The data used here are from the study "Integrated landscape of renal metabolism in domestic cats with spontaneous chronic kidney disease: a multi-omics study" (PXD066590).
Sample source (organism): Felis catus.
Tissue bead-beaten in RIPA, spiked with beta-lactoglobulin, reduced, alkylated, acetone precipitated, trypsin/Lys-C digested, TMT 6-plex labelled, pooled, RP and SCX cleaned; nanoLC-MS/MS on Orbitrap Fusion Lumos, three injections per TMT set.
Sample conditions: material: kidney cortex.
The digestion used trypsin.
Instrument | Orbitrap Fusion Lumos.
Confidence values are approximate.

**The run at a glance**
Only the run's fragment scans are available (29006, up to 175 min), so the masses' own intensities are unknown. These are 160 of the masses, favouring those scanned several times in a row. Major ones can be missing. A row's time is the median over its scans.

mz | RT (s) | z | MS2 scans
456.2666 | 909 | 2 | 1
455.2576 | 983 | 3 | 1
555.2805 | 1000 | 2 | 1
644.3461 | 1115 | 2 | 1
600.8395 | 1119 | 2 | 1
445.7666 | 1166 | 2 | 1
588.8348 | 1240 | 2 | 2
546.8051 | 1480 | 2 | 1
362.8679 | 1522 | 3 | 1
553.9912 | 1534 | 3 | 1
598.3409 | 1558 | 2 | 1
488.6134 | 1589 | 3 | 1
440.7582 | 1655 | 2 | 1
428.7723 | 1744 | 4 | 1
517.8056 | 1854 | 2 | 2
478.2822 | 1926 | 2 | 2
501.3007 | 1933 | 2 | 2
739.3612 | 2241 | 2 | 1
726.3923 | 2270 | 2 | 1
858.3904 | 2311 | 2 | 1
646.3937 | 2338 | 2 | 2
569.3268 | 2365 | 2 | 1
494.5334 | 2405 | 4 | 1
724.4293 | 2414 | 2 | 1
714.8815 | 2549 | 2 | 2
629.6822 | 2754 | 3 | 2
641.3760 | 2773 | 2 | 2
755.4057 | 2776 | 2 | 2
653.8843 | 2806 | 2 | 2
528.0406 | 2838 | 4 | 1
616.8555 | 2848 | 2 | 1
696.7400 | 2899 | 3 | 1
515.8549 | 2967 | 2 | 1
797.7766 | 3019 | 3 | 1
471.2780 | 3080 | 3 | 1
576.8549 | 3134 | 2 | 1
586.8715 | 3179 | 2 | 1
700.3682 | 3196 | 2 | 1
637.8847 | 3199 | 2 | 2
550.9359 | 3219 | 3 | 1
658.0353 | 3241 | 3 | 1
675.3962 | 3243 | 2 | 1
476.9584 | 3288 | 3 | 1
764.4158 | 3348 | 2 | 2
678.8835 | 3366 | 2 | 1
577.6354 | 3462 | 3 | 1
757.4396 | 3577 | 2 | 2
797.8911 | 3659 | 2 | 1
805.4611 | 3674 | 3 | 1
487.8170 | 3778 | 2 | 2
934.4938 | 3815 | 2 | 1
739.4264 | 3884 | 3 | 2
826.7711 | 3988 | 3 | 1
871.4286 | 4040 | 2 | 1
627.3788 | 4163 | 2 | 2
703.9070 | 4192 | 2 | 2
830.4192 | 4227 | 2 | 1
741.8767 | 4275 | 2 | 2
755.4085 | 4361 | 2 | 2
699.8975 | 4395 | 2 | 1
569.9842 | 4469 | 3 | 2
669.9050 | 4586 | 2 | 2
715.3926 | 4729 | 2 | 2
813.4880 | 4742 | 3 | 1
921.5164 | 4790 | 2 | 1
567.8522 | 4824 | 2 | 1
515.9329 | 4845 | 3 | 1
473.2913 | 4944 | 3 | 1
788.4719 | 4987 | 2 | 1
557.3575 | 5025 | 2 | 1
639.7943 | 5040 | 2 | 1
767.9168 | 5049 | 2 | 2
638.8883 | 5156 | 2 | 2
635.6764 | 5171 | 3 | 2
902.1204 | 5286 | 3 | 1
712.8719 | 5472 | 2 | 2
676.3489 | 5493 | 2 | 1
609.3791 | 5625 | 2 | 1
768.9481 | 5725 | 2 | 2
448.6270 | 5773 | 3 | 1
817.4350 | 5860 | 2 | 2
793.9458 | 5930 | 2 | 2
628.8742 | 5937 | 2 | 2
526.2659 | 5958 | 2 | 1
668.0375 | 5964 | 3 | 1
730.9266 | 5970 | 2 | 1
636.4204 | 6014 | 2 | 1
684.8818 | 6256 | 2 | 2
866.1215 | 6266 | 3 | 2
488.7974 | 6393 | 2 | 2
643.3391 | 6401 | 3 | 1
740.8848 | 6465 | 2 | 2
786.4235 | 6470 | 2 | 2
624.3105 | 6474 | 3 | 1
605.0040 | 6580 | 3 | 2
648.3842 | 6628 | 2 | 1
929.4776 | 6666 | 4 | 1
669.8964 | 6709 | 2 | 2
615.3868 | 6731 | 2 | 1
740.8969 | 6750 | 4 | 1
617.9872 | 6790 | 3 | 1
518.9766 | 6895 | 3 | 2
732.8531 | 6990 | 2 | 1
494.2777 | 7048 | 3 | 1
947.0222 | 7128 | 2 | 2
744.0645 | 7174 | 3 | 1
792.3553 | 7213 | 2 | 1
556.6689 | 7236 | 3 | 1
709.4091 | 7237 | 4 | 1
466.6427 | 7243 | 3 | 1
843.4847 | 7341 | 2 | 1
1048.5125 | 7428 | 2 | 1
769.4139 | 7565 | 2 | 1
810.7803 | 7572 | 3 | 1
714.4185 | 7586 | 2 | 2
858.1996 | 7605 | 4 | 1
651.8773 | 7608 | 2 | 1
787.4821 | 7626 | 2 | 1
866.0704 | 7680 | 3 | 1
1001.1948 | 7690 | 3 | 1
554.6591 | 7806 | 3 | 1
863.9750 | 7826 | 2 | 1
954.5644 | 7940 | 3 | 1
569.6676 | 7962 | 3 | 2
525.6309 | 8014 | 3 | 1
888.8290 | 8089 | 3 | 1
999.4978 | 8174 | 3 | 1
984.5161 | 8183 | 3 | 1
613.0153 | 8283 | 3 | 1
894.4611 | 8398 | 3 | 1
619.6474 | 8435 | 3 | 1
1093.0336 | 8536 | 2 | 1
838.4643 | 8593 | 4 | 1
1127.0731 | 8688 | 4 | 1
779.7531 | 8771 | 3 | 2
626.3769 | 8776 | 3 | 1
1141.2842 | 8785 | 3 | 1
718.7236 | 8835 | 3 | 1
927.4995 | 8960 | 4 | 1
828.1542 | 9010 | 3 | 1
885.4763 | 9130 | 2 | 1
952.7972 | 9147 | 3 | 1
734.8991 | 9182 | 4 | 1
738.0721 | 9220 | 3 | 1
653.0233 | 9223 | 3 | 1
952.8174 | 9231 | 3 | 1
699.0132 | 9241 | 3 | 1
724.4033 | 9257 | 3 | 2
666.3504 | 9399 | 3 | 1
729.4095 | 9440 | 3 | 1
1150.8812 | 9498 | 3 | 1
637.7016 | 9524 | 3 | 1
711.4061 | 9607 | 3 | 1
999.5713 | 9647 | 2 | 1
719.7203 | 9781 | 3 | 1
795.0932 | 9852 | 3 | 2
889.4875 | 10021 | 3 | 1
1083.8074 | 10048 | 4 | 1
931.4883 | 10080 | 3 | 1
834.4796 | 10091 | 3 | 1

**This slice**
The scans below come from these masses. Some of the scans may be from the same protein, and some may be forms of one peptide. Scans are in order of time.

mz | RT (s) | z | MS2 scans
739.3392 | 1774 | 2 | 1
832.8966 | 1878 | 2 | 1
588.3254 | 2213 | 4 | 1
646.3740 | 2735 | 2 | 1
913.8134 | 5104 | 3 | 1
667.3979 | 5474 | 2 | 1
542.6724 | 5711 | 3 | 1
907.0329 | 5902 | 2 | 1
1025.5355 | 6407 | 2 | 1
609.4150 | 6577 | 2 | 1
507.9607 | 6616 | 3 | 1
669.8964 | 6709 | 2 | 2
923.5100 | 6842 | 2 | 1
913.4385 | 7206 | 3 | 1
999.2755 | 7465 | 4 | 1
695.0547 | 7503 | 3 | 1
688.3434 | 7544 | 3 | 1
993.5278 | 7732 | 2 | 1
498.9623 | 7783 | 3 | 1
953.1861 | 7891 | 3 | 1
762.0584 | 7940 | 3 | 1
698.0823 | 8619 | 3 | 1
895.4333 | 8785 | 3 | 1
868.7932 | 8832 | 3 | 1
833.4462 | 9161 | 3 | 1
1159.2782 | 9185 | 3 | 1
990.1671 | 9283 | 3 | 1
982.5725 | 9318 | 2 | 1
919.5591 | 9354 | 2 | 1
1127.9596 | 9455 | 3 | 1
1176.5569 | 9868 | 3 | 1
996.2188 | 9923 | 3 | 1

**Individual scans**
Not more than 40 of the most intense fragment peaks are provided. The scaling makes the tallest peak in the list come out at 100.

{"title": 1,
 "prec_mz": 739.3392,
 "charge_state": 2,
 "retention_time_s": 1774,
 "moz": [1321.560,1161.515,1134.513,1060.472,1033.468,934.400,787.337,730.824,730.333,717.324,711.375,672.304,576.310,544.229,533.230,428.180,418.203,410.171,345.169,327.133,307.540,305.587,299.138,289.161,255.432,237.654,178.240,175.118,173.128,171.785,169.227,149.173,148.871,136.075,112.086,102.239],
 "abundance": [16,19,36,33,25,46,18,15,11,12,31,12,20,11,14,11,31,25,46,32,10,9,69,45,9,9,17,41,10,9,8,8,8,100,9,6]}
Proposed sequence: no reliable match

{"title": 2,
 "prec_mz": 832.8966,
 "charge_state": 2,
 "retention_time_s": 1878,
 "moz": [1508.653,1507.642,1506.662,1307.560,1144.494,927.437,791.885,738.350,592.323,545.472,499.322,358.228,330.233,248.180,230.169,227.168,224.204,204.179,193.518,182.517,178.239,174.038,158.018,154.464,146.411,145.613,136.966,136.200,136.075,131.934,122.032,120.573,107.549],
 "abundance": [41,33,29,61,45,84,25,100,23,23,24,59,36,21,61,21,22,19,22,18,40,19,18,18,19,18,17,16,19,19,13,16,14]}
Proposed sequence: [+229.1629]-QYAGYDYSQQGR (strong, 90%)
Source protein: Protein YIPF (YIPF5, A0ABI7XNP0)
Fragment ions: 136.075: imm Y, 230.169: intact tag, 330.233: a1, 358.228: b1, 592.323: b3, 738.350: y6, 927.437: b6, 1144.494: y10, 1307.560: y11

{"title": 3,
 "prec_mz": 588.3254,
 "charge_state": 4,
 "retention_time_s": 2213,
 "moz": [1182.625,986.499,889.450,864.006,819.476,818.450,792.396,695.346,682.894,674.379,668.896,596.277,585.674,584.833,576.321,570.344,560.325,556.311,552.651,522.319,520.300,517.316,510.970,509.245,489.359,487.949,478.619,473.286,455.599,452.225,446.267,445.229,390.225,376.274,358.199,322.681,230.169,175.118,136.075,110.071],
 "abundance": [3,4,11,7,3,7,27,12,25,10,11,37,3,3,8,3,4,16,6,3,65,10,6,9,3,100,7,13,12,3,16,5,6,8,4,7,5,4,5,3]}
Proposed sequence: [+229.1629]-REEAPSLRPVPPPVSGGGYR (very strong, 99%)
Source protein: Fibrinogen beta chain (FGB, A0ABI7Z0Z5)
Fragment ions: 136.075: imm Y, 175.118: y1, 230.169: intact tag, 322.681: b3 2+, 358.199: b4 2+, 390.225: b8 3+, 445.229: y9 2+, 452.225: y4, 455.599: b10 3+, 487.949: b11 3+, 509.245: y5, 520.300: b12 3+, 552.651: b13 3+, 576.321: b8-NH3 2+, 584.833: b8 2+, 585.674: b14 3+, 596.277: y6, 674.379: b10-NH3 2+, 682.894: b10 2+, 695.346: y7, 792.396: y8, 818.450: y16 2+, 889.450: y9, 986.499: y10, 1182.625: y12

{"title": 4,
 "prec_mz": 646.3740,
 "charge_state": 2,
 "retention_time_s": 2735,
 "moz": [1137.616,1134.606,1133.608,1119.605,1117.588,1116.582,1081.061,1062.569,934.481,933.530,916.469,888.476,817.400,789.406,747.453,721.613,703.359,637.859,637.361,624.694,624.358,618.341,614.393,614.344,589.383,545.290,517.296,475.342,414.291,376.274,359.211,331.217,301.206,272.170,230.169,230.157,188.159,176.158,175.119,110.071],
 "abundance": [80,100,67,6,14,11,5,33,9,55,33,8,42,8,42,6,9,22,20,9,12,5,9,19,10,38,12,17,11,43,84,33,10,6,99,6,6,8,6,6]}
Proposed sequence: [+229.1629]-EWTGNVK[+229.1629] (very strong, 98%)
Source protein: Aspartate aminotransferase (GOT1, A0ABI7YEG4)
Fragment ions: 230.169: intact tag, 331.217: a1, 359.211: b1, 376.274: y1, 475.342: y2, 517.296: a2, 545.290: b2, 589.383: y3, 618.341: a3, 637.361: p-H2O 2+, 637.859: p-NH3 2+, 703.359: b4, 747.453: y5, 789.406: a5, 817.400: b5, 888.476: a6, 916.469: b6, 933.530: y6

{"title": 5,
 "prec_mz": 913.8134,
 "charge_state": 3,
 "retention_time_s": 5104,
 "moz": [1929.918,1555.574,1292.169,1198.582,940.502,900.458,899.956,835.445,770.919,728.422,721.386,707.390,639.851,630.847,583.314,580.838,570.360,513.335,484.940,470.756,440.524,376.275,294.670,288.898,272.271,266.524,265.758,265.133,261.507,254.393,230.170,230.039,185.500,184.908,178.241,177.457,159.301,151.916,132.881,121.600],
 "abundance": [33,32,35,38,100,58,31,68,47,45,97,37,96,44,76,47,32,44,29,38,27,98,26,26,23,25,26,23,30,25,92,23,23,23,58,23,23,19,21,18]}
Proposed sequence: [+229.1629]-AERPAFYTIYVEEPDSAGHK[+229.1629] via the M+1 peak (very strong, 99%)
Source protein: Ectonucleotide pyrophosphatase/phosphodiesterase family member 3 (ENPP3, A0ABI7XG65)
Fragment ions: 230.170: intact tag, 376.275: y1, 470.756: y7 2+, 513.335: y2, 570.360: y3, 583.314: b8 2+, 630.847: b9-H2O 2+, 639.851: b9 2+, 721.386: b10 2+, 728.422: y5, 770.919: b11 2+, 835.445: b12 2+, 899.956: b13 2+, 900.458: b13 2+ isotope, 940.502: y7, 1198.582: y9

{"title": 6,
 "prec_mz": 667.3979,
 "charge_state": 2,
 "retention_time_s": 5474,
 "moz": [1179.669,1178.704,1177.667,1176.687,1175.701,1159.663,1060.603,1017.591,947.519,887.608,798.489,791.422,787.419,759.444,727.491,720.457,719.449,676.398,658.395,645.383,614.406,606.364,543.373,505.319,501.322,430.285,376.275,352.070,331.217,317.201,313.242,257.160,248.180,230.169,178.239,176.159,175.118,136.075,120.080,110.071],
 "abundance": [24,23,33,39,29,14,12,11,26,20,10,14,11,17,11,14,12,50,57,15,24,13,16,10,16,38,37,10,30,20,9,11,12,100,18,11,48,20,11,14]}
Proposed sequence: [+229.1629]-SIIDTSTIVR (very strong, 99%)
Source protein: Striatin N-terminal domain-containing protein (STRN, A0ABI7XQT0)
Fragment ions: 175.118: y1, 230.169: intact tag, 257.160: y2-NH3, 317.201: b1, 430.285: b2, 543.373: b3, 658.395: b4, 676.398: y6, 759.444: b5, 791.422: y7, 947.519: b7, 1017.591: y9, 1060.603: b8, 1159.663: b9
Probable co-eluting peptide: [+229.1629]-TVALLTEK[+229.1629], 2+, precursor 666.93. Ions: 376.275: y1, 501.322: b3, 505.319: y2, 606.364: y3, 614.406: b4, 719.449: y4, 727.491: b5

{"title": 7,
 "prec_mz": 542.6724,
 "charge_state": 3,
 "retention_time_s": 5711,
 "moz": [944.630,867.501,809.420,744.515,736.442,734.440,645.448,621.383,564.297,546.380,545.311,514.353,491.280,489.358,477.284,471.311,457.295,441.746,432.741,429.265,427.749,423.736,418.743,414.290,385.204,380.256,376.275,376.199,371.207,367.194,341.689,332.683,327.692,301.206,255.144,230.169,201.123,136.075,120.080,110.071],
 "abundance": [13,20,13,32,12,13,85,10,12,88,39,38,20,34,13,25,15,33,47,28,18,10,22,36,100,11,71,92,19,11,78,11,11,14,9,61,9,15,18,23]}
Proposed sequence: [+229.1629]-SIN[+0.9840]HSLVVGLK[+229.1629] (strong, 95%)
Source protein: Protein-glutamine gamma-glutamyltransferase 2 (TGM2, A0ABI7XZM1)
Fragment ions: 110.071: imm H, 201.123: internal SL, 230.169: intact tag, 332.683: b4-H2O 2+, 341.689: b4 2+, 376.199: b5-H2O 2+, 376.275: y1, 385.204: b5 2+, 432.741: b6-H2O 2+, 441.746: b6 2+, 489.358: y2, 491.280: b7 2+, 545.311: b3, 546.380: y3, 645.448: y4, 744.515: y5, 944.630: y7

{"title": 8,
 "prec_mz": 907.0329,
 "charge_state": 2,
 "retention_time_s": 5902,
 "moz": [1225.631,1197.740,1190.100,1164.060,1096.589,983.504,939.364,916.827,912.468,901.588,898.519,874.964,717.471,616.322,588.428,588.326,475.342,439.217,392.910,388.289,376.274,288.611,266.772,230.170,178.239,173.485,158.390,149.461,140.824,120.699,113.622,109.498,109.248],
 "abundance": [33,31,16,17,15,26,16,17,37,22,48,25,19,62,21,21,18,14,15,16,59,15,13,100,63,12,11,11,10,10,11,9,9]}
Proposed sequence: [+229.1629]-ASNNPAQAIEIVK[+229.1629] (very strong, 99%)
Source protein: Small ribosomal subunit protein mS39 (PTCD3, A0ABI7VZY3)
Fragment ions: 230.170: intact tag, 376.274: y1, 475.342: y2, 588.326: a4, 588.428: y3, 616.322: b4, 717.471: y4, 898.519: p-NH3 2+, 901.588: y6, 912.468: b7, 983.504: b8, 1096.589: b9, 1197.740: y9, 1225.631: b10

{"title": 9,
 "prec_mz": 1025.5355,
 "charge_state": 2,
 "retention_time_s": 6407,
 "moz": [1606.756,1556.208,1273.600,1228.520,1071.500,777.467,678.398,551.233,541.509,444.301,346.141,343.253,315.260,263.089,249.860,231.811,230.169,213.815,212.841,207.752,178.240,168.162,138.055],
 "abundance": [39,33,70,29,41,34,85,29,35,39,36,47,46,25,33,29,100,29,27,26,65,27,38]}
Proposed sequence: [+229.1629]-LTFSVTTGPAPSEEAGTR (strong, 90%)
Source protein: Protein-glutamine gamma-glutamyltransferase 2 (TGM2, A0ABI7XZM1)
Fragment ions: 230.169: intact tag, 315.260: a1, 343.253: b1, 444.301: b2, 678.398: b4, 777.467: b5, 1071.500: y11, 1273.600: y13, 1606.756: y16

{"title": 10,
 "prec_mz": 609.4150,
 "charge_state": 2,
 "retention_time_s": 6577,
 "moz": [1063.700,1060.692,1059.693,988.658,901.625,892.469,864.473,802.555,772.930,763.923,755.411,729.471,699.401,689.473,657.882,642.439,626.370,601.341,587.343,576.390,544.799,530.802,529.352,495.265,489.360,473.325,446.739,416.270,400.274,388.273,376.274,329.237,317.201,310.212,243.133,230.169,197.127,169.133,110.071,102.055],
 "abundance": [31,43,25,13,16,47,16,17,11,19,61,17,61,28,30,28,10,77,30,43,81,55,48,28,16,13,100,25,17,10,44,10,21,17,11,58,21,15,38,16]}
Proposed sequence: [+229.1629]-SVLISLK[+229.1629] (very strong, 99%)
Source protein: Clathrin light chain (CLTA, A0ABI7WW71)
Fragment ions: 230.169: intact tag, 317.201: b1, 376.274: y1, 388.273: a2, 416.270: b2, 489.360: y2, 529.352: b3, 576.390: y3, 642.439: b4, 689.473: y4, 729.471: b5, 802.555: y5, 901.625: y6

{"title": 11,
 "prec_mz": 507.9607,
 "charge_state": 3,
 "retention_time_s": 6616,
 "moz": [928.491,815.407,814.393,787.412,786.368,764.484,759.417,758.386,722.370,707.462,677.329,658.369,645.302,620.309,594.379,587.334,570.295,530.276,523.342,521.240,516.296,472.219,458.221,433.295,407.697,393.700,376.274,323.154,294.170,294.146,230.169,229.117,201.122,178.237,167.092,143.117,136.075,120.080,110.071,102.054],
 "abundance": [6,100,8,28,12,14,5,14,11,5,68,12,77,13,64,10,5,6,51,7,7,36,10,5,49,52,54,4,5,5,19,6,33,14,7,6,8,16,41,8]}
Proposed sequence: [+229.1629]-N[+0.9840]GQDLGIAFK[+229.1629] (strong, 95%)
Source protein: Uncharacterized protein (HNRNPU, A0ABI7WLZ7)
Fragment ions: 120.080: imm F, 201.122: internal DL-CO, 229.117: internal DL, 230.169: intact tag, 376.274: y1, 523.342: y2, 530.276: b3, 594.379: y3, 645.302: b4, 707.462: y4, 758.386: b5, 764.484: y5, 787.412: a6, 815.407: b6, 928.491: b7

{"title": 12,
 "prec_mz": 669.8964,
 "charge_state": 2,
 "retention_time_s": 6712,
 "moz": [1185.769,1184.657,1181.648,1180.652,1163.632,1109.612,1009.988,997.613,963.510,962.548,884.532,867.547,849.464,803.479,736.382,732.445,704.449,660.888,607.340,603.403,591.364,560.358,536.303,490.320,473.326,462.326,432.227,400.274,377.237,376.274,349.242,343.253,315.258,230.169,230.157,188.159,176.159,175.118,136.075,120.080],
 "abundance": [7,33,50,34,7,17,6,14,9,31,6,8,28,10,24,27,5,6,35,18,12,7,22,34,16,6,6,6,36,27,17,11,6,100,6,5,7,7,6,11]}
Proposed sequence: [+229.1629]-FLLEAC[+57.0215]K[+229.1629] (very strong, 98%)
Source protein: glutaminase (GLS, A0ABI7ZHV7)
Fragment ions: 120.080: imm F, 230.169: intact tag, 349.242: a1, 376.274: y1, 377.237: b1, 462.326: a2, 490.320: b2, 536.303: y2, 603.403: b3, 607.340: y3, 660.888: p-H2O 2+, 704.449: a4, 732.445: b4, 736.382: y4, 803.479: b5, 849.464: y5, 962.548: y6, 963.510: b6

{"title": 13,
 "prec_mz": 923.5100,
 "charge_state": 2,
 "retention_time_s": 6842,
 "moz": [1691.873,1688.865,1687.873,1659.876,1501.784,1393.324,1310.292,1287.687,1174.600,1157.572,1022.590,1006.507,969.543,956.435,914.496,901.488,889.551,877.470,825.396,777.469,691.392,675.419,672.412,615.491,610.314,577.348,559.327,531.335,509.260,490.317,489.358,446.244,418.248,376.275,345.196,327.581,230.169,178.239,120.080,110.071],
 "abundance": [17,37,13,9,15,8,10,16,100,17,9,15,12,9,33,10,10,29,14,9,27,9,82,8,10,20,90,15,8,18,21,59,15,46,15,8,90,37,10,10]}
Proposed sequence: [+229.1629]-SELLPAEWNSNK[+229.1629] (very strong, 99%)
Source protein: Proteasome inhibitor PI31 subunit (PSMF1, A0ABI7Z551)
Fragment ions: 230.169: intact tag, 376.275: y1, 418.248: a2, 446.244: b2, 490.317: y2, 531.335: a3, 559.327: b3, 577.348: y3, 672.412: b4, 691.392: y4, 877.470: y5, 914.496: p-H2O 2+, 969.543: b7, 1006.507: y6, 1157.572: y8-NH3, 1174.600: y8, 1287.687: y9

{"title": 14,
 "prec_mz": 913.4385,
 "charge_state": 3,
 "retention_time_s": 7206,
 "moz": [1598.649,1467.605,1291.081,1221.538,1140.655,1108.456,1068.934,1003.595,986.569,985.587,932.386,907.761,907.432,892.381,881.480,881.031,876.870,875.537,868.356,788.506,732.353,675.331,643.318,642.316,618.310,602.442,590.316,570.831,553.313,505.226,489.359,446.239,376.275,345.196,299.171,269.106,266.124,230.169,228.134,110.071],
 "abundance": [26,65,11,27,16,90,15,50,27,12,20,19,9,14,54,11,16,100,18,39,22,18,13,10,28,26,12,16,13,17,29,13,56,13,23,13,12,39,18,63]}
Proposed sequence: [+229.1629]-DC[+57.0215]IGGC[+57.0215]TDLMDMHQSGELLK[+229.1629] (very strong, 99%)
Source protein: Glutaredoxin-1 (GLRX, A0ABI7WSP4)
Fragment ions: 110.071: imm H, 228.134: internal IGG, 230.169: intact tag, 266.124: internal HQ, 269.106: internal MH, 345.196: b1, 376.275: y1, 489.359: y2, 505.226: b2, 570.831: y8 2+, 590.316: a3, 602.442: y3, 618.310: b3, 675.331: b4, 732.353: b5, 788.506: y5, 868.356: b13 2+, 875.537: y6, 892.381: b6, 907.432: p-H2O 3+, 907.761: p-NH3 3+, 932.386: b14 2+, 985.587: y7-H2O, 986.569: y7-NH3, 1003.595: y7, 1068.934: b17 2+, 1108.456: b8, 1140.655: y8, 1221.538: b9, 1467.605: b11, 1598.649: b12

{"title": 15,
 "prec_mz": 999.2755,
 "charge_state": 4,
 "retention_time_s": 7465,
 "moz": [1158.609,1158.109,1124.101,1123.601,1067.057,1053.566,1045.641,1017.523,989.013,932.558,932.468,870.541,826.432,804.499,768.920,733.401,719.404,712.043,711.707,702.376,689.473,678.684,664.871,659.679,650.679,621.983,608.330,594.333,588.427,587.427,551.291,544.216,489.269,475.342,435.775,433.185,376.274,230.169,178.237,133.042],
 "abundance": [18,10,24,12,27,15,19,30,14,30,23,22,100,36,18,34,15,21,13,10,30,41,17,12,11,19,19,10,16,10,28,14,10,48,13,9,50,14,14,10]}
Proposed sequence: [+229.1629]-K[+229.1629]APDAGGC[+57.0215]LHADPDLGVLC[+57.0215]PTGC[+57.0215]QLQDTLVK[+229.1629] (very strong, 99%)
Source protein: Fibrinogen beta chain (FGB, A0ABI7Z0Z5)
Fragment ions: 133.042: imm C(cam), 230.169: intact tag, 376.274: y1, 435.775: b4 2+, 475.342: y2, 489.269: b10 3+, 544.216: internal PTGC[+57.0215]Q, 551.291: b12 3+, 587.427: b1, 588.427: y3, 608.330: b8 2+, 621.983: b14 3+, 659.679: b15 3+, 664.871: b9 2+, 678.684: b16 3+, 689.473: y4, 711.707: b17 3+, 712.043: b17 3+ isotope, 733.401: b10 2+, 768.920: b11 2+, 804.499: y5, 826.432: b12 2+, 870.541: b4, 932.468: b14 2+, 932.558: y6, 989.013: b15 2+, 1017.523: b16 2+, 1045.641: y7, 1067.057: b17 2+, 1123.601: b18 2+, 1124.101: b18 2+ isotope

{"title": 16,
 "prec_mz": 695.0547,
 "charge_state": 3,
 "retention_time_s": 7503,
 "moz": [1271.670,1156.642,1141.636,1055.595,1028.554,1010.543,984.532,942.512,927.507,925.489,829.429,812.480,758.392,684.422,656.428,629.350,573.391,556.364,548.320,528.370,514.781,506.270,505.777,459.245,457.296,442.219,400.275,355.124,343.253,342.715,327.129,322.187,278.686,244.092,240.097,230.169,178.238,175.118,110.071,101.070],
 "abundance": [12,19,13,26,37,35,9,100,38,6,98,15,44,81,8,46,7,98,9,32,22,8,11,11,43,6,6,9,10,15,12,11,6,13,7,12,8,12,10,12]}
Proposed sequence: [+229.1629]-IGGVQQDTILAEGLHFR (very strong, 99%)
Source protein: Prohibitin (PHB2, A0ABI7YQ03)
Fragment ions: 101.070: imm Q, 110.071: imm H, 175.118: y1, 230.169: intact tag, 244.092: internal QD, 322.187: y2, 343.253: b1, 400.275: b2, 442.219: y3-NH3, 457.296: b3, 459.245: y3, 528.370: a4, 556.364: b4, 629.350: y5, 656.428: a5, 684.422: b5, 758.392: y6, 812.480: b6, 829.429: y7, 925.489: y8-NH3, 927.507: b7, 942.512: y8, 1010.543: b8-H2O, 1028.554: b8, 1055.595: y9, 1141.636: b9, 1156.642: y10, 1271.670: y11

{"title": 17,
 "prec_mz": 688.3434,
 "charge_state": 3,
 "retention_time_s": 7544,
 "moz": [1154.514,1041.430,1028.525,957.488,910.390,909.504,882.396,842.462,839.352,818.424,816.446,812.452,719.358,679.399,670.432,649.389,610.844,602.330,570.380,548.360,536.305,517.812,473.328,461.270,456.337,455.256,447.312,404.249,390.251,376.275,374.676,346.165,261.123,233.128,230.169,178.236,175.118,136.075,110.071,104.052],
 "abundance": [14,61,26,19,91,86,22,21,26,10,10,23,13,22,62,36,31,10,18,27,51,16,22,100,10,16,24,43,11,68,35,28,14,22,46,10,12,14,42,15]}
Proposed sequence: [+229.1629]-DYNC[+57.0215]GAMLPYIC[+57.0215]K[+229.1629] (very strong, 99%)
Source protein: C-type lectin domain-containing protein (LOC101081885, A0ABI7VYN0)
Fragment ions: 104.052: imm M, 136.075: imm Y, 230.169: intact tag, 233.128: internal PY-CO, 261.123: internal PY, 376.275: y1, 455.256: y5 2+, 536.305: y2, 649.389: y3, 812.452: y4, 839.352: b5, 882.396: a6, 909.504: y5, 910.390: b6, 1041.430: b7, 1154.514: b8

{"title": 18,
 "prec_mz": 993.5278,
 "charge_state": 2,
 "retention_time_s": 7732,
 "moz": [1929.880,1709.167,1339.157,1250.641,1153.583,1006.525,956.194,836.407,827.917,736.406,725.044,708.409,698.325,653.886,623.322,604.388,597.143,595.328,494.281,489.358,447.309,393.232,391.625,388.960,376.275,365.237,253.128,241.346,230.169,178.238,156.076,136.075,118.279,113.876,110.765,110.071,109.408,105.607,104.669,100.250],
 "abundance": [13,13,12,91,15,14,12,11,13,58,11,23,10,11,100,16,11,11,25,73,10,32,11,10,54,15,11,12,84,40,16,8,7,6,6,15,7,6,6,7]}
Proposed sequence: [+229.1629]-YTELPFGSEEDLK[+229.1629] (very strong, 99%)
Source protein: Cathepsin S (CTSS, A0ABI7ZW52)
Fragment ions: 136.075: imm Y, 230.169: intact tag, 365.237: a1, 376.275: y1, 393.232: b1, 489.358: y2, 494.281: b2, 595.328: a3, 604.388: y3, 623.322: b3, 708.409: a4, 736.406: b4, 1006.525: y7, 1153.583: y8, 1250.641: y9

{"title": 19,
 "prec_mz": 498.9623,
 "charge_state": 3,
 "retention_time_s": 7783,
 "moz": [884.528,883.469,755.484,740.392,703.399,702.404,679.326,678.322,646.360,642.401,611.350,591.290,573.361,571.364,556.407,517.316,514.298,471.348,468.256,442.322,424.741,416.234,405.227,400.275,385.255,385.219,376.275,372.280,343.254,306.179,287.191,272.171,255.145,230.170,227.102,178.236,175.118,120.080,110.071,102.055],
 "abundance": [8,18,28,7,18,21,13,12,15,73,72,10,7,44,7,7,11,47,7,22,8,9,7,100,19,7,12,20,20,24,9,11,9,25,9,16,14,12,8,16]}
Proposed sequence: [+229.1629]-LVEALEPELPR (very strong, 99%)
Source protein: Selenoprotein O (SELENOO, A0ABI7ZX50)
Fragment ions: 102.055: imm E, 175.118: y1, 227.102: internal EP, 230.170: intact tag, 255.145: y2-NH3, 272.171: y2, 306.179: y5 2+, 343.254: b1, 385.255: y3, 442.322: b2, 514.298: y4, 571.364: b3, 611.350: y5, 642.401: b4, 740.392: y6, 755.484: b5, 884.528: b6

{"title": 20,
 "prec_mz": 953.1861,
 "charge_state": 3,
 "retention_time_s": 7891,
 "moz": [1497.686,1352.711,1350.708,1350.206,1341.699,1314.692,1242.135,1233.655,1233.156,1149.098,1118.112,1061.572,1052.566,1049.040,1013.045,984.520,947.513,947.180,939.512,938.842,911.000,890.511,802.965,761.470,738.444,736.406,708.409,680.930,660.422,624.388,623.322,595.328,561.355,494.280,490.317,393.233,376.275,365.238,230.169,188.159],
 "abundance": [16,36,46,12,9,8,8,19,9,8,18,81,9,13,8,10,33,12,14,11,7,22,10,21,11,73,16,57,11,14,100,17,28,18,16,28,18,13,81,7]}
Relative to scan 18, this peptide measures about 871.50 Da heavier. The peaks in common include scan 18's b1, b2, b3, b4 and y1.
Proposed sequence: [+229.1629]-YTELPFGSEEDLK[+229.1629]ETVANK[+229.1629] (very strong, 99%)
Source protein: Cathepsin S (CTSS, A0ABI7ZW52)
Fragment ions: 230.169: intact tag, 365.238: a1, 376.275: y1, 393.233: b1, 490.317: y2, 494.280: b2, 561.355: y3, 595.328: a3, 623.322: b3, 624.388: y7 2+, 660.422: y4, 680.930: y8 2+, 708.409: a4, 736.406: b4, 738.444: y9 2+, 761.470: y5, 802.965: y10 2+, 890.511: y6, 911.000: y12 2+, 939.512: y13 2+, 947.180: p-H2O 3+, 947.513: p-NH3 3+, 984.520: b13 2+, 1013.045: y14 2+, 1049.040: b14 2+, 1052.566: y15-H2O 2+, 1061.572: y15 2+, 1118.112: y16 2+, 1149.098: b16 2+, 1233.156: y18 2+, 1233.655: y18 2+ isotope, 1497.686: b11

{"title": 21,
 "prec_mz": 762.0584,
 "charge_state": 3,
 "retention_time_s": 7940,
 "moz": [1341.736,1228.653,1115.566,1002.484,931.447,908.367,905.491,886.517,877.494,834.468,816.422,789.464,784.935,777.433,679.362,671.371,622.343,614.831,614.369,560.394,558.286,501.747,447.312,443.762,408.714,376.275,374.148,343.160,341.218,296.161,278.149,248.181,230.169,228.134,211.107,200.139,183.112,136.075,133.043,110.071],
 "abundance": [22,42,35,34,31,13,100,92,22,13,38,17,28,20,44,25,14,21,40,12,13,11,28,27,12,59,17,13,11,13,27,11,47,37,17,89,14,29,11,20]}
Proposed sequence: NLDNC[+57.0215]VNIILLADHGMDK[+229.1629] (very strong, 99%)
Source protein: Ectonucleotide pyrophosphatase/phosphodiesterase family member 3 (ENPP3, A0ABI7XG65)
Fragment ions: 110.071: imm H, 133.043: imm C(cam), 200.139: a2, 211.107: b2-NH3, 228.134: b2, 230.169: intact tag, 341.218: internal NII, 343.160: b3, 374.148: internal NC[+57.0215]V, 376.275: y1, 408.714: y5 2+, 501.747: y7 2+, 558.286: y8 2+, 614.831: y9 2+, 622.343: y3, 671.371: y10 2+, 679.362: y4, 784.935: y12 2+, 816.422: y5, 834.468: y13 2+, 931.447: y6, 1002.484: y7, 1115.566: y8, 1228.653: y9, 1341.736: y10

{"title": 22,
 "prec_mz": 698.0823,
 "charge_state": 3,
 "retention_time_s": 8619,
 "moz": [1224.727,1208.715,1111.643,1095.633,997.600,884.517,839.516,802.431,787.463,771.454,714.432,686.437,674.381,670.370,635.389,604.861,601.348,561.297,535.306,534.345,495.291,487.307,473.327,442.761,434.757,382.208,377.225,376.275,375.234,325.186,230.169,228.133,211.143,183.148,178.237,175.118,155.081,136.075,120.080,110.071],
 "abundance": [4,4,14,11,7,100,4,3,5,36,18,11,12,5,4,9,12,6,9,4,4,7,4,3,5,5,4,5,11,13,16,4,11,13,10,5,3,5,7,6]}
Proposed sequence: K[+229.1629]EGGLGPLNIPLLADVTR (very strong, 98%)
Source protein: Peroxiredoxin-2 (PRDX2, A0ABI8ARQ5)
Fragment ions: 155.081: internal GP, 175.118: y1, 183.148: internal PL-CO, 211.143: internal PL, 228.133: internal LN, 230.169: intact tag, 325.186: internal PLN, 375.234: y3, 377.225: b6-H2O 2+, 382.208: internal GPLN, 434.757: b7 2+, 442.761: y8 2+, 487.307: b2, 561.297: y5, 601.348: b4, 604.861: b10 2+, 674.381: y6, 686.437: a5, 714.432: b5, 771.454: b6, 787.463: y7, 884.517: y8, 997.600: y9, 1095.633: b9, 1111.643: y10, 1208.715: b10, 1224.727: y11

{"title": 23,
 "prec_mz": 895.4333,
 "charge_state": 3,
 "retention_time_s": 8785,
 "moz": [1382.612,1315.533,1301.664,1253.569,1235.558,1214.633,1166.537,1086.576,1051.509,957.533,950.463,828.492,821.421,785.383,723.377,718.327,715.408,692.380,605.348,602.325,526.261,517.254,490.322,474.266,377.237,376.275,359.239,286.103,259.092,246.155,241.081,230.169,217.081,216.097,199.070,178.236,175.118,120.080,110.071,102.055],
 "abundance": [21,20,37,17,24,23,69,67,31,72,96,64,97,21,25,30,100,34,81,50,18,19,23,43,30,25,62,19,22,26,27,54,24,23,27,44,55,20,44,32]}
Proposed sequence: [+229.1629]-FLDSEETDSESQEEIIQDIAR via the M+1 peak (very strong, 99%)
Source protein: BH3-interacting domain death agonist (BID, A0ABI7YX20)
Fragment ions: 102.055: imm E, 120.080: imm F, 175.118: y1, 199.070: internal SE-H2O, 216.097: internal SQ, 217.081: internal SE, 230.169: intact tag, 241.081: internal EE-H2O, 246.155: y2, 259.092: internal EE, 359.239: y3, 377.237: b1, 474.266: y4, 490.322: b2, 602.325: y5, 605.348: b3, 692.380: b4, 715.408: y6, 821.421: b5, 828.492: y7, 950.463: b6, 957.533: y8, 1051.509: b7, 1086.576: y9, 1166.537: b8, 1214.633: y10, 1235.558: b9-H2O, 1253.569: b9, 1301.664: y11, 1382.612: b10

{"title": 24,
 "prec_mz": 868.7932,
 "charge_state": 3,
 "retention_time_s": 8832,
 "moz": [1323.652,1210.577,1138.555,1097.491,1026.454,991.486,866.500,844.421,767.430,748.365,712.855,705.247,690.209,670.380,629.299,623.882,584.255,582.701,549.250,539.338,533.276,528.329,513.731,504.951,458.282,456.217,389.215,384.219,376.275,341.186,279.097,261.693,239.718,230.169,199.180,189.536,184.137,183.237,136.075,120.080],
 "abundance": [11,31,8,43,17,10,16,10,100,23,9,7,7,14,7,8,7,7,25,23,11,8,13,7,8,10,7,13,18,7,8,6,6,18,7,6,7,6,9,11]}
Proposed sequence: [+229.1629]-TSDSQYDALITSNLVPMYK[+229.1629] (very strong, 99%)
Source protein: Ectonucleotide pyrophosphatase/phosphodiesterase family member 3 (ENPP3, A0ABI7XG65)
Fragment ions: 136.075: imm Y, 230.169: intact tag, 279.097: internal YD, 376.275: y1, 384.219: y4 2+, 533.276: b3, 539.338: y2, 670.380: y3, 748.365: b5, 767.430: y4, 866.500: y5, 1026.454: b7, 1097.491: b8, 1210.577: b9, 1323.652: b10

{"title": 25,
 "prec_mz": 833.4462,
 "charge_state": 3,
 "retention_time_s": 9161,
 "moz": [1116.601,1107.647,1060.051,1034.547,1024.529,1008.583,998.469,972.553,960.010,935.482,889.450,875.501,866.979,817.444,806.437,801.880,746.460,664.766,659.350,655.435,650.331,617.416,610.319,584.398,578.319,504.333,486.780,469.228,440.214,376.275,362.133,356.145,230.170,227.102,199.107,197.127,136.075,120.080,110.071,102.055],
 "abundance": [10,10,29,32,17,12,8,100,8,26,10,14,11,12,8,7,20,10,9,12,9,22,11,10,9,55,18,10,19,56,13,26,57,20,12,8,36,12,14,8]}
Proposed sequence: LGPGGLDPVEVYESLPEELQK[+229.1629] (very strong, 99%)
Source protein: Hsp90 co-chaperone Cdc37 (CDC37, A0ABI8AJE7)
Fragment ions: 102.055: imm E, 136.075: imm Y, 197.127: internal PV, 199.107: internal PE-CO, 227.102: internal PE, 230.170: intact tag, 356.145: internal PEE, 376.275: y1, 440.214: internal PGGLD, 469.228: internal LPEE, 486.780: y6 2+, 504.333: y2, 610.319: b7, 617.416: y3, 746.460: y4, 806.437: b9, 875.501: y5, 935.482: b10, 972.553: y6, 1034.547: b11

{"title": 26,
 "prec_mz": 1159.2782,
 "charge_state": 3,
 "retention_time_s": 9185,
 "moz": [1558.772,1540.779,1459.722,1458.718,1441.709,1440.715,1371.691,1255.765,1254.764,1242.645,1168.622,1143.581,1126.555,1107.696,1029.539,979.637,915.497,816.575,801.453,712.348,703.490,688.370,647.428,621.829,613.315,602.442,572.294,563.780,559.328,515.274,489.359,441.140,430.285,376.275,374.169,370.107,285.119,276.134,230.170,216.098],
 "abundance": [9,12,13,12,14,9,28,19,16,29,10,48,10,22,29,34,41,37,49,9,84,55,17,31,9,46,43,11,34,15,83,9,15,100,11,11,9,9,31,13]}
Proposed sequence: [+229.1629]-SIEELNNNVESVSQSSSSTFQYITLLK[+229.1629] (very strong, 99%)
Source protein: Fibrinogen beta chain (FGB, A0ABI7Z0Z5)
Fragment ions: 216.098: internal SQ, 230.170: intact tag, 276.134: internal FQ, 376.275: y1, 430.285: b2, 489.359: y2, 559.328: b3, 602.442: y3, 688.370: b4, 703.490: y4, 801.453: b5, 816.575: y5, 915.497: b6, 979.637: y6, 1029.539: b7, 1107.696: y7, 1126.555: b8-NH3, 1143.581: b8, 1242.645: b9, 1254.764: y8, 1255.765: y8 isotope, 1371.691: b10, 1440.715: b11-H2O, 1441.709: b11-NH3, 1458.718: b11, 1459.722: b11 isotope, 1540.779: b12-NH3

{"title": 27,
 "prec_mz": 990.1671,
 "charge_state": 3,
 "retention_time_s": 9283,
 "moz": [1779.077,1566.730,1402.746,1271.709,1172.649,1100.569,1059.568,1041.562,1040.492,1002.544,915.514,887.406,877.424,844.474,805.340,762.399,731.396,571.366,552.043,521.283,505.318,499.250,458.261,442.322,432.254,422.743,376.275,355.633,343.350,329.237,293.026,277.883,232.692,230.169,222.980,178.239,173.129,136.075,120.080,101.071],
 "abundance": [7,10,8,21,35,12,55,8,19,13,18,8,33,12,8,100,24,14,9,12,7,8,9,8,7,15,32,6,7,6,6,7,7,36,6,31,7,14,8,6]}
Proposed sequence: [+229.1629]-VLEC[+57.0215]LASGIVMPDGSGIYDPC[+57.0215]EK[+229.1629] (very strong, 99%)
Source protein: Interleukin enhancer binding factor 3 (ILF3, A0ABI7Y6I6)
Fragment ions: 136.075: imm Y, 230.169: intact tag, 329.237: b1, 376.275: y1, 442.322: b2, 505.318: y2, 571.366: b3, 731.396: b4, 762.399: y4, 844.474: b5, 877.424: y5, 915.514: b6, 1002.544: b7, 1040.492: y6, 1041.562: b8-H2O, 1059.568: b8, 1172.649: b9, 1271.709: b10, 1402.746: b11, 1566.730: y12

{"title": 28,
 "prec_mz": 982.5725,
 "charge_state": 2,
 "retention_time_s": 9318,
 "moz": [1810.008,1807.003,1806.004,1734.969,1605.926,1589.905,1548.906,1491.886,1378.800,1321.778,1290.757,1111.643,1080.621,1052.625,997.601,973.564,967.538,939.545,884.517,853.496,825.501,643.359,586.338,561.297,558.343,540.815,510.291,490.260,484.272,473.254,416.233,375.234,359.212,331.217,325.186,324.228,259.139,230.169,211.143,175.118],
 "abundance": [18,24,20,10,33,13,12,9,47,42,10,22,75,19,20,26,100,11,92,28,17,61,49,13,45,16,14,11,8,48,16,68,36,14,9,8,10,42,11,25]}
Relative to scan 22, the neutral mass is about 128.09 Da lighter. The peaks in common include that scan's y1, y3, y5, y8, y9 and y10. Shifted by that mass: that scan's b2 to 359.212 (b1 here), b4 to 473.254 (b3 here), b5 to 586.338 (b4 here), b6 to 643.359 (b5 here), b9 to 967.538 (b8 here).
Proposed sequence: [+229.1629]-EGGLGPLNIPLLADVTR (very strong, 99%)
Source protein: Peroxiredoxin-2 (PRDX2, A0ABI8ARQ5)
Fragment ions: 175.118: y1, 211.143: internal PL, 230.169: intact tag, 259.139: y2-NH3, 324.228: internal IPL, 325.186: internal PLN, 331.217: a1, 359.212: b1, 375.234: y3, 416.233: b2, 473.254: b3, 490.260: y4, 510.291: internal PLLAD, 558.343: a4, 561.297: y5, 586.338: b4, 643.359: b5, 825.501: a7, 853.496: b7, 884.517: y8, 939.545: a8, 967.538: b8, 973.564: p-H2O 2+, 997.601: y9, 1052.625: a9, 1080.621: b9, 1111.643: y10, 1290.757: b11, 1321.778: y12, 1378.800: y13, 1491.886: y14, 1548.906: y15, 1589.905: b14, 1605.926: y16

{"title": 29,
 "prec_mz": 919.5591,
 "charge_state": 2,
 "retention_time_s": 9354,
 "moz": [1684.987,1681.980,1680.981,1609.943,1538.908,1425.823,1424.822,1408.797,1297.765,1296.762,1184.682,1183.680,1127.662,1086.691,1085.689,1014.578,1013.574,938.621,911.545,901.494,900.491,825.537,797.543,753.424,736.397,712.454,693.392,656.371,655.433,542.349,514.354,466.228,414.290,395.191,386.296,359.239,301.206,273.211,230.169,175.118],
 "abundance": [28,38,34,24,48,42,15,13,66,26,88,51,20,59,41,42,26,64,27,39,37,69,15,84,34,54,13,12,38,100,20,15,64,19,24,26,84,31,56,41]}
Proposed sequence: [+229.1629]-ALQLGLLFPPAEALR (very strong, 99%)
Source protein: Enoyl-CoA delta isomerase 1 (ECI1, A0ABI7WFY7)
Fragment ions: 175.118: y1, 230.169: intact tag, 273.211: a1, 301.206: b1, 359.239: y3, 386.296: a2, 395.191: internal PPAE, 414.290: b2, 466.228: internal PPAEA, 514.354: a3, 542.349: b3, 655.433: b4, 656.371: y6, 712.454: b5, 736.397: y7-NH3, 753.424: y7, 797.543: a6, 825.537: b6, 900.491: y8, 901.494: y8 isotope, 938.621: b7, 1013.574: y9, 1085.689: b8, 1183.680: y11, 1296.762: y12, 1424.822: y13

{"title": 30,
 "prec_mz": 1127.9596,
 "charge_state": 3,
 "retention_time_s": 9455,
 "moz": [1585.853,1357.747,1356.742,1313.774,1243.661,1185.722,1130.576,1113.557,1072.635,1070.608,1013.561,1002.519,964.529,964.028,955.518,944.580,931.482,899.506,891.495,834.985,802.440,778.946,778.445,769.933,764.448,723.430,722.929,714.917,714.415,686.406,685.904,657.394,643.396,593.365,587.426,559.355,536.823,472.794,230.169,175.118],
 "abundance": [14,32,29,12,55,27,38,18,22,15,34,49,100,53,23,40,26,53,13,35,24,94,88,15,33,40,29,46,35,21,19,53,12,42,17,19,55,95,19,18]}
Proposed sequence: [+229.1629]-K[+229.1629]LEDQLQGGQLEEVILQAENELSLAR (very strong, 99%)
Source protein: NADH dehydrogenase [ubiquinone] 1 alpha subcomplex subunit 5 (NDUFA5, A0ABI7W182)
Fragment ions: 175.118: y1, 230.169: intact tag, 472.794: b4 2+, 536.823: b5 2+, 559.355: y5, 587.426: b1, 593.365: b6 2+, 657.394: b7 2+, 685.904: b8 2+, 686.406: b8 2+ isotope, 714.415: b9 2+, 714.917: b9 2+ isotope, 769.933: b10-NH3 2+, 778.445: b10 2+, 778.946: b10 2+ isotope, 802.440: y7, 834.985: b11 2+, 899.506: b12 2+, 931.482: y8, 944.580: b4, 955.518: b13-NH3 2+, 964.028: b13 2+, 964.529: b13 2+ isotope, 1002.519: y9, 1013.561: b14 2+, 1072.635: b5, 1113.557: y10-NH3, 1130.576: y10, 1185.722: b6, 1243.661: y11, 1313.774: b7, 1356.742: y12, 1357.747: y12 isotope

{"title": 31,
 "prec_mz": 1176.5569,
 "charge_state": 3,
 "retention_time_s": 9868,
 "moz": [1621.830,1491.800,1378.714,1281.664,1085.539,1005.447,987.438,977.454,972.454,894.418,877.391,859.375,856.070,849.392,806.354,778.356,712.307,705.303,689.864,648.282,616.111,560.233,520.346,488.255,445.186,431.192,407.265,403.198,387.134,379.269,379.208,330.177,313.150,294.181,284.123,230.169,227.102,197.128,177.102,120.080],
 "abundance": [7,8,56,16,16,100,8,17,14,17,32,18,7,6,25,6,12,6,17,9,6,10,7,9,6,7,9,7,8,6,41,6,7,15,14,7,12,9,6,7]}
Proposed sequence: [+229.1629]-EEC[+57.0215]GTAQPSQC[+57.0215]PEGFELPPVILFSMDGFR (very strong, 99%)
Source protein: Ectonucleotide pyrophosphatase/phosphodiesterase family member 3 (ENPP3, A0ABI7XG65)
Fragment ions: 120.080: imm F, 197.128: internal PV, 227.102: internal PE, 230.169: intact tag, 284.123: internal PEG, 294.181: internal PPV, 313.150: internal QPS, 379.208: y3, 387.134: internal C[+57.0215]PE, 407.265: internal LPPV, 431.192: internal PEGF, 488.255: b2, 520.346: internal PPVIL, 560.233: internal PEGFE, 648.282: b3, 689.864: y12 2+, 705.303: b4, 712.307: y6, 778.356: a5, 806.354: b5, 849.392: a6, 859.375: y7, 877.391: b6, 972.454: y8, 977.454: a7, 987.438: b7-H2O, 1005.447: b7, 1085.539: y9, 1281.664: y11, 1378.714: y12, 1491.800: y13

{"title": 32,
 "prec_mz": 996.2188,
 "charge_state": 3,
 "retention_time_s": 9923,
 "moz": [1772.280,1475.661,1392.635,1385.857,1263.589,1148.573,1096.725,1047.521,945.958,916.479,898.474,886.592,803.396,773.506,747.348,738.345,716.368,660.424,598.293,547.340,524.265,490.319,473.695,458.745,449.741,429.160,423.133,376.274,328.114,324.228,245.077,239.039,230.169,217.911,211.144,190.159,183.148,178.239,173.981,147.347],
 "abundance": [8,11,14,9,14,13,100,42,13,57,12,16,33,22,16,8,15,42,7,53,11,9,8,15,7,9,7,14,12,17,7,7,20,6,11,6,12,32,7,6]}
Proposed sequence: [+229.1629]-EELDSLMTDETIANVPILILGNK[+229.1629] (very strong, 99%)
Source protein: small monomeric GTPase (SAR1B, A0ABI7ZJK9)
Fragment ions: 183.148: internal PI-CO, 211.144: internal PI, 230.169: intact tag, 245.077: internal DE, 324.228: internal PIL, 376.274: y1, 490.319: y2, 547.340: y3, 660.424: y4, 716.368: b4, 773.506: y5, 803.396: b5, 886.592: y6, 898.474: b6-H2O, 916.479: b6, 1047.521: b7, 1096.725: y8, 1148.573: b8, 1263.589: b9, 1392.635: b10, 1475.661: b11-H2O

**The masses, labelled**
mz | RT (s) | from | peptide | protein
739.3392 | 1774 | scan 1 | not assigned | -
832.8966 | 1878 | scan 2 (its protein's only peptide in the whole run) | [+229.1629]-QYAGYDYSQQGR | YIPF5 (rests on one peptide)
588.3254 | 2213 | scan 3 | [+229.1629]-REEAPSLRPVPPPVSGGGYR | FGB
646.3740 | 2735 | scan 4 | [+229.1629]-EWTGNVK[+229.1629] | GOT1
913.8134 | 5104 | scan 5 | [+229.1629]-AERPAFYTIYVEEPDSAGHK[+229.1629] via the M+1 peak | ENPP3
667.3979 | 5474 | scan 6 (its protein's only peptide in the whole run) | [+229.1629]-SIIDTSTIVR | STRN (rests on one peptide)
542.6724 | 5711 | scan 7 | [+229.1629]-SIN[+0.9840]HSLVVGLK[+229.1629] | TGM2
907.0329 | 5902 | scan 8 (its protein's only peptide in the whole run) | [+229.1629]-ASNNPAQAIEIVK[+229.1629] | PTCD3 (rests on one peptide)
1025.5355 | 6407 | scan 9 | [+229.1629]-LTFSVTTGPAPSEEAGTR | TGM2
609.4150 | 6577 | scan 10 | [+229.1629]-SVLISLK[+229.1629] | CLTA
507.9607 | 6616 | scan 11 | [+229.1629]-N[+0.9840]GQDLGIAFK[+229.1629] | HNRNPU
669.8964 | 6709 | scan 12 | [+229.1629]-FLLEAC[+57.0215]K[+229.1629] | GLS
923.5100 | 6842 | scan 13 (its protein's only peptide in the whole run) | [+229.1629]-SELLPAEWNSNK[+229.1629] | PSMF1 (rests on one peptide)
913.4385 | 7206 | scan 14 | [+229.1629]-DC[+57.0215]IGGC[+57.0215]TDLMDMHQSGELLK[+229.1629] | GLRX
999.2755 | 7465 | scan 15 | [+229.1629]-K[+229.1629]APDAGGC[+57.0215]LHADPDLGVLC[+57.0215]PTGC[+57.0215]QLQDTLVK[+229.1629] | FGB
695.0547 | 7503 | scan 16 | [+229.1629]-IGGVQQDTILAEGLHFR | PHB2
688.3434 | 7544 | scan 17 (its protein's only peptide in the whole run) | [+229.1629]-DYNC[+57.0215]GAMLPYIC[+57.0215]K[+229.1629] | C-type lectin domain-containing protein (A0ABI7VYN0) (rests on one peptide)
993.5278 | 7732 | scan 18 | [+229.1629]-YTELPFGSEEDLK[+229.1629] | CTSS
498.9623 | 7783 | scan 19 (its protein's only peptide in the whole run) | [+229.1629]-LVEALEPELPR | SELENOO (rests on one peptide)
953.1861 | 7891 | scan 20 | [+229.1629]-YTELPFGSEEDLK[+229.1629]ETVANK[+229.1629] | CTSS
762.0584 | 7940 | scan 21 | NLDNC[+57.0215]VNIILLADHGMDK[+229.1629] | ENPP3
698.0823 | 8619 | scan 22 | K[+229.1629]EGGLGPLNIPLLADVTR | PRDX2
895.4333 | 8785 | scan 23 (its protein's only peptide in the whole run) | [+229.1629]-FLDSEETDSESQEEIIQDIAR via the M+1 peak | BID (rests on one peptide)
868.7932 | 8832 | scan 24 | [+229.1629]-TSDSQYDALITSNLVPMYK[+229.1629] | ENPP3
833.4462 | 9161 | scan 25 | LGPGGLDPVEVYESLPEELQK[+229.1629] | CDC37
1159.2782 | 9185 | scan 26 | [+229.1629]-SIEELNNNVESVSQSSSSTFQYITLLK[+229.1629] | FGB
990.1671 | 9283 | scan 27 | [+229.1629]-VLEC[+57.0215]LASGIVMPDGSGIYDPC[+57.0215]EK[+229.1629] | ILF3
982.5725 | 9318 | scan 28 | [+229.1629]-EGGLGPLNIPLLADVTR | PRDX2
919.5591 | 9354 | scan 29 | [+229.1629]-ALQLGLLFPPAEALR | ECI1
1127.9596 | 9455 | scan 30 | [+229.1629]-K[+229.1629]LEDQLQGGQLEEVILQAENELSLAR | NDUFA5
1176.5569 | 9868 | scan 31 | [+229.1629]-EEC[+57.0215]GTAQPSQC[+57.0215]PEGFELPPVILFSMDGFR | ENPP3
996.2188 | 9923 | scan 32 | [+229.1629]-EELDSLMTDETIANVPILILGNK[+229.1629] | SAR1B

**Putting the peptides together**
- Scans 3, 15 and 26: 3 peptides of Fibrinogen beta chain (FGB, A0ABI7Z0Z5). These scans cover residues 93-112, 128-158 and 166-192 of its 531 residues.
- Scans 5, 21, 24 and 31: 4 peptides of Ectonucleotide pyrophosphatase/phosphodiesterase family member 3 (ENPP3, A0ABI7XG65). These scans cover residues 142-170, 311-330, 360-377 and 700-718 of its 874 residues.
- Scans 7 and 9: 2 peptides of Protein-glutamine gamma-glutamyltransferase 2 (TGM2, A0ABI7XZM1). These scans cover residues 160-177 and 518-528 of its 790 residues.
- Scans 18 and 20: 2 peptides of Cathepsin S (CTSS, A0ABI7ZW52). These scans cover residues 177-195 of its 281 residues.
- Scans 22 and 28: 2 peptides of Peroxiredoxin-2 (PRDX2, A0ABI8ARQ5). These scans cover residues 92-109 of its 198 residues.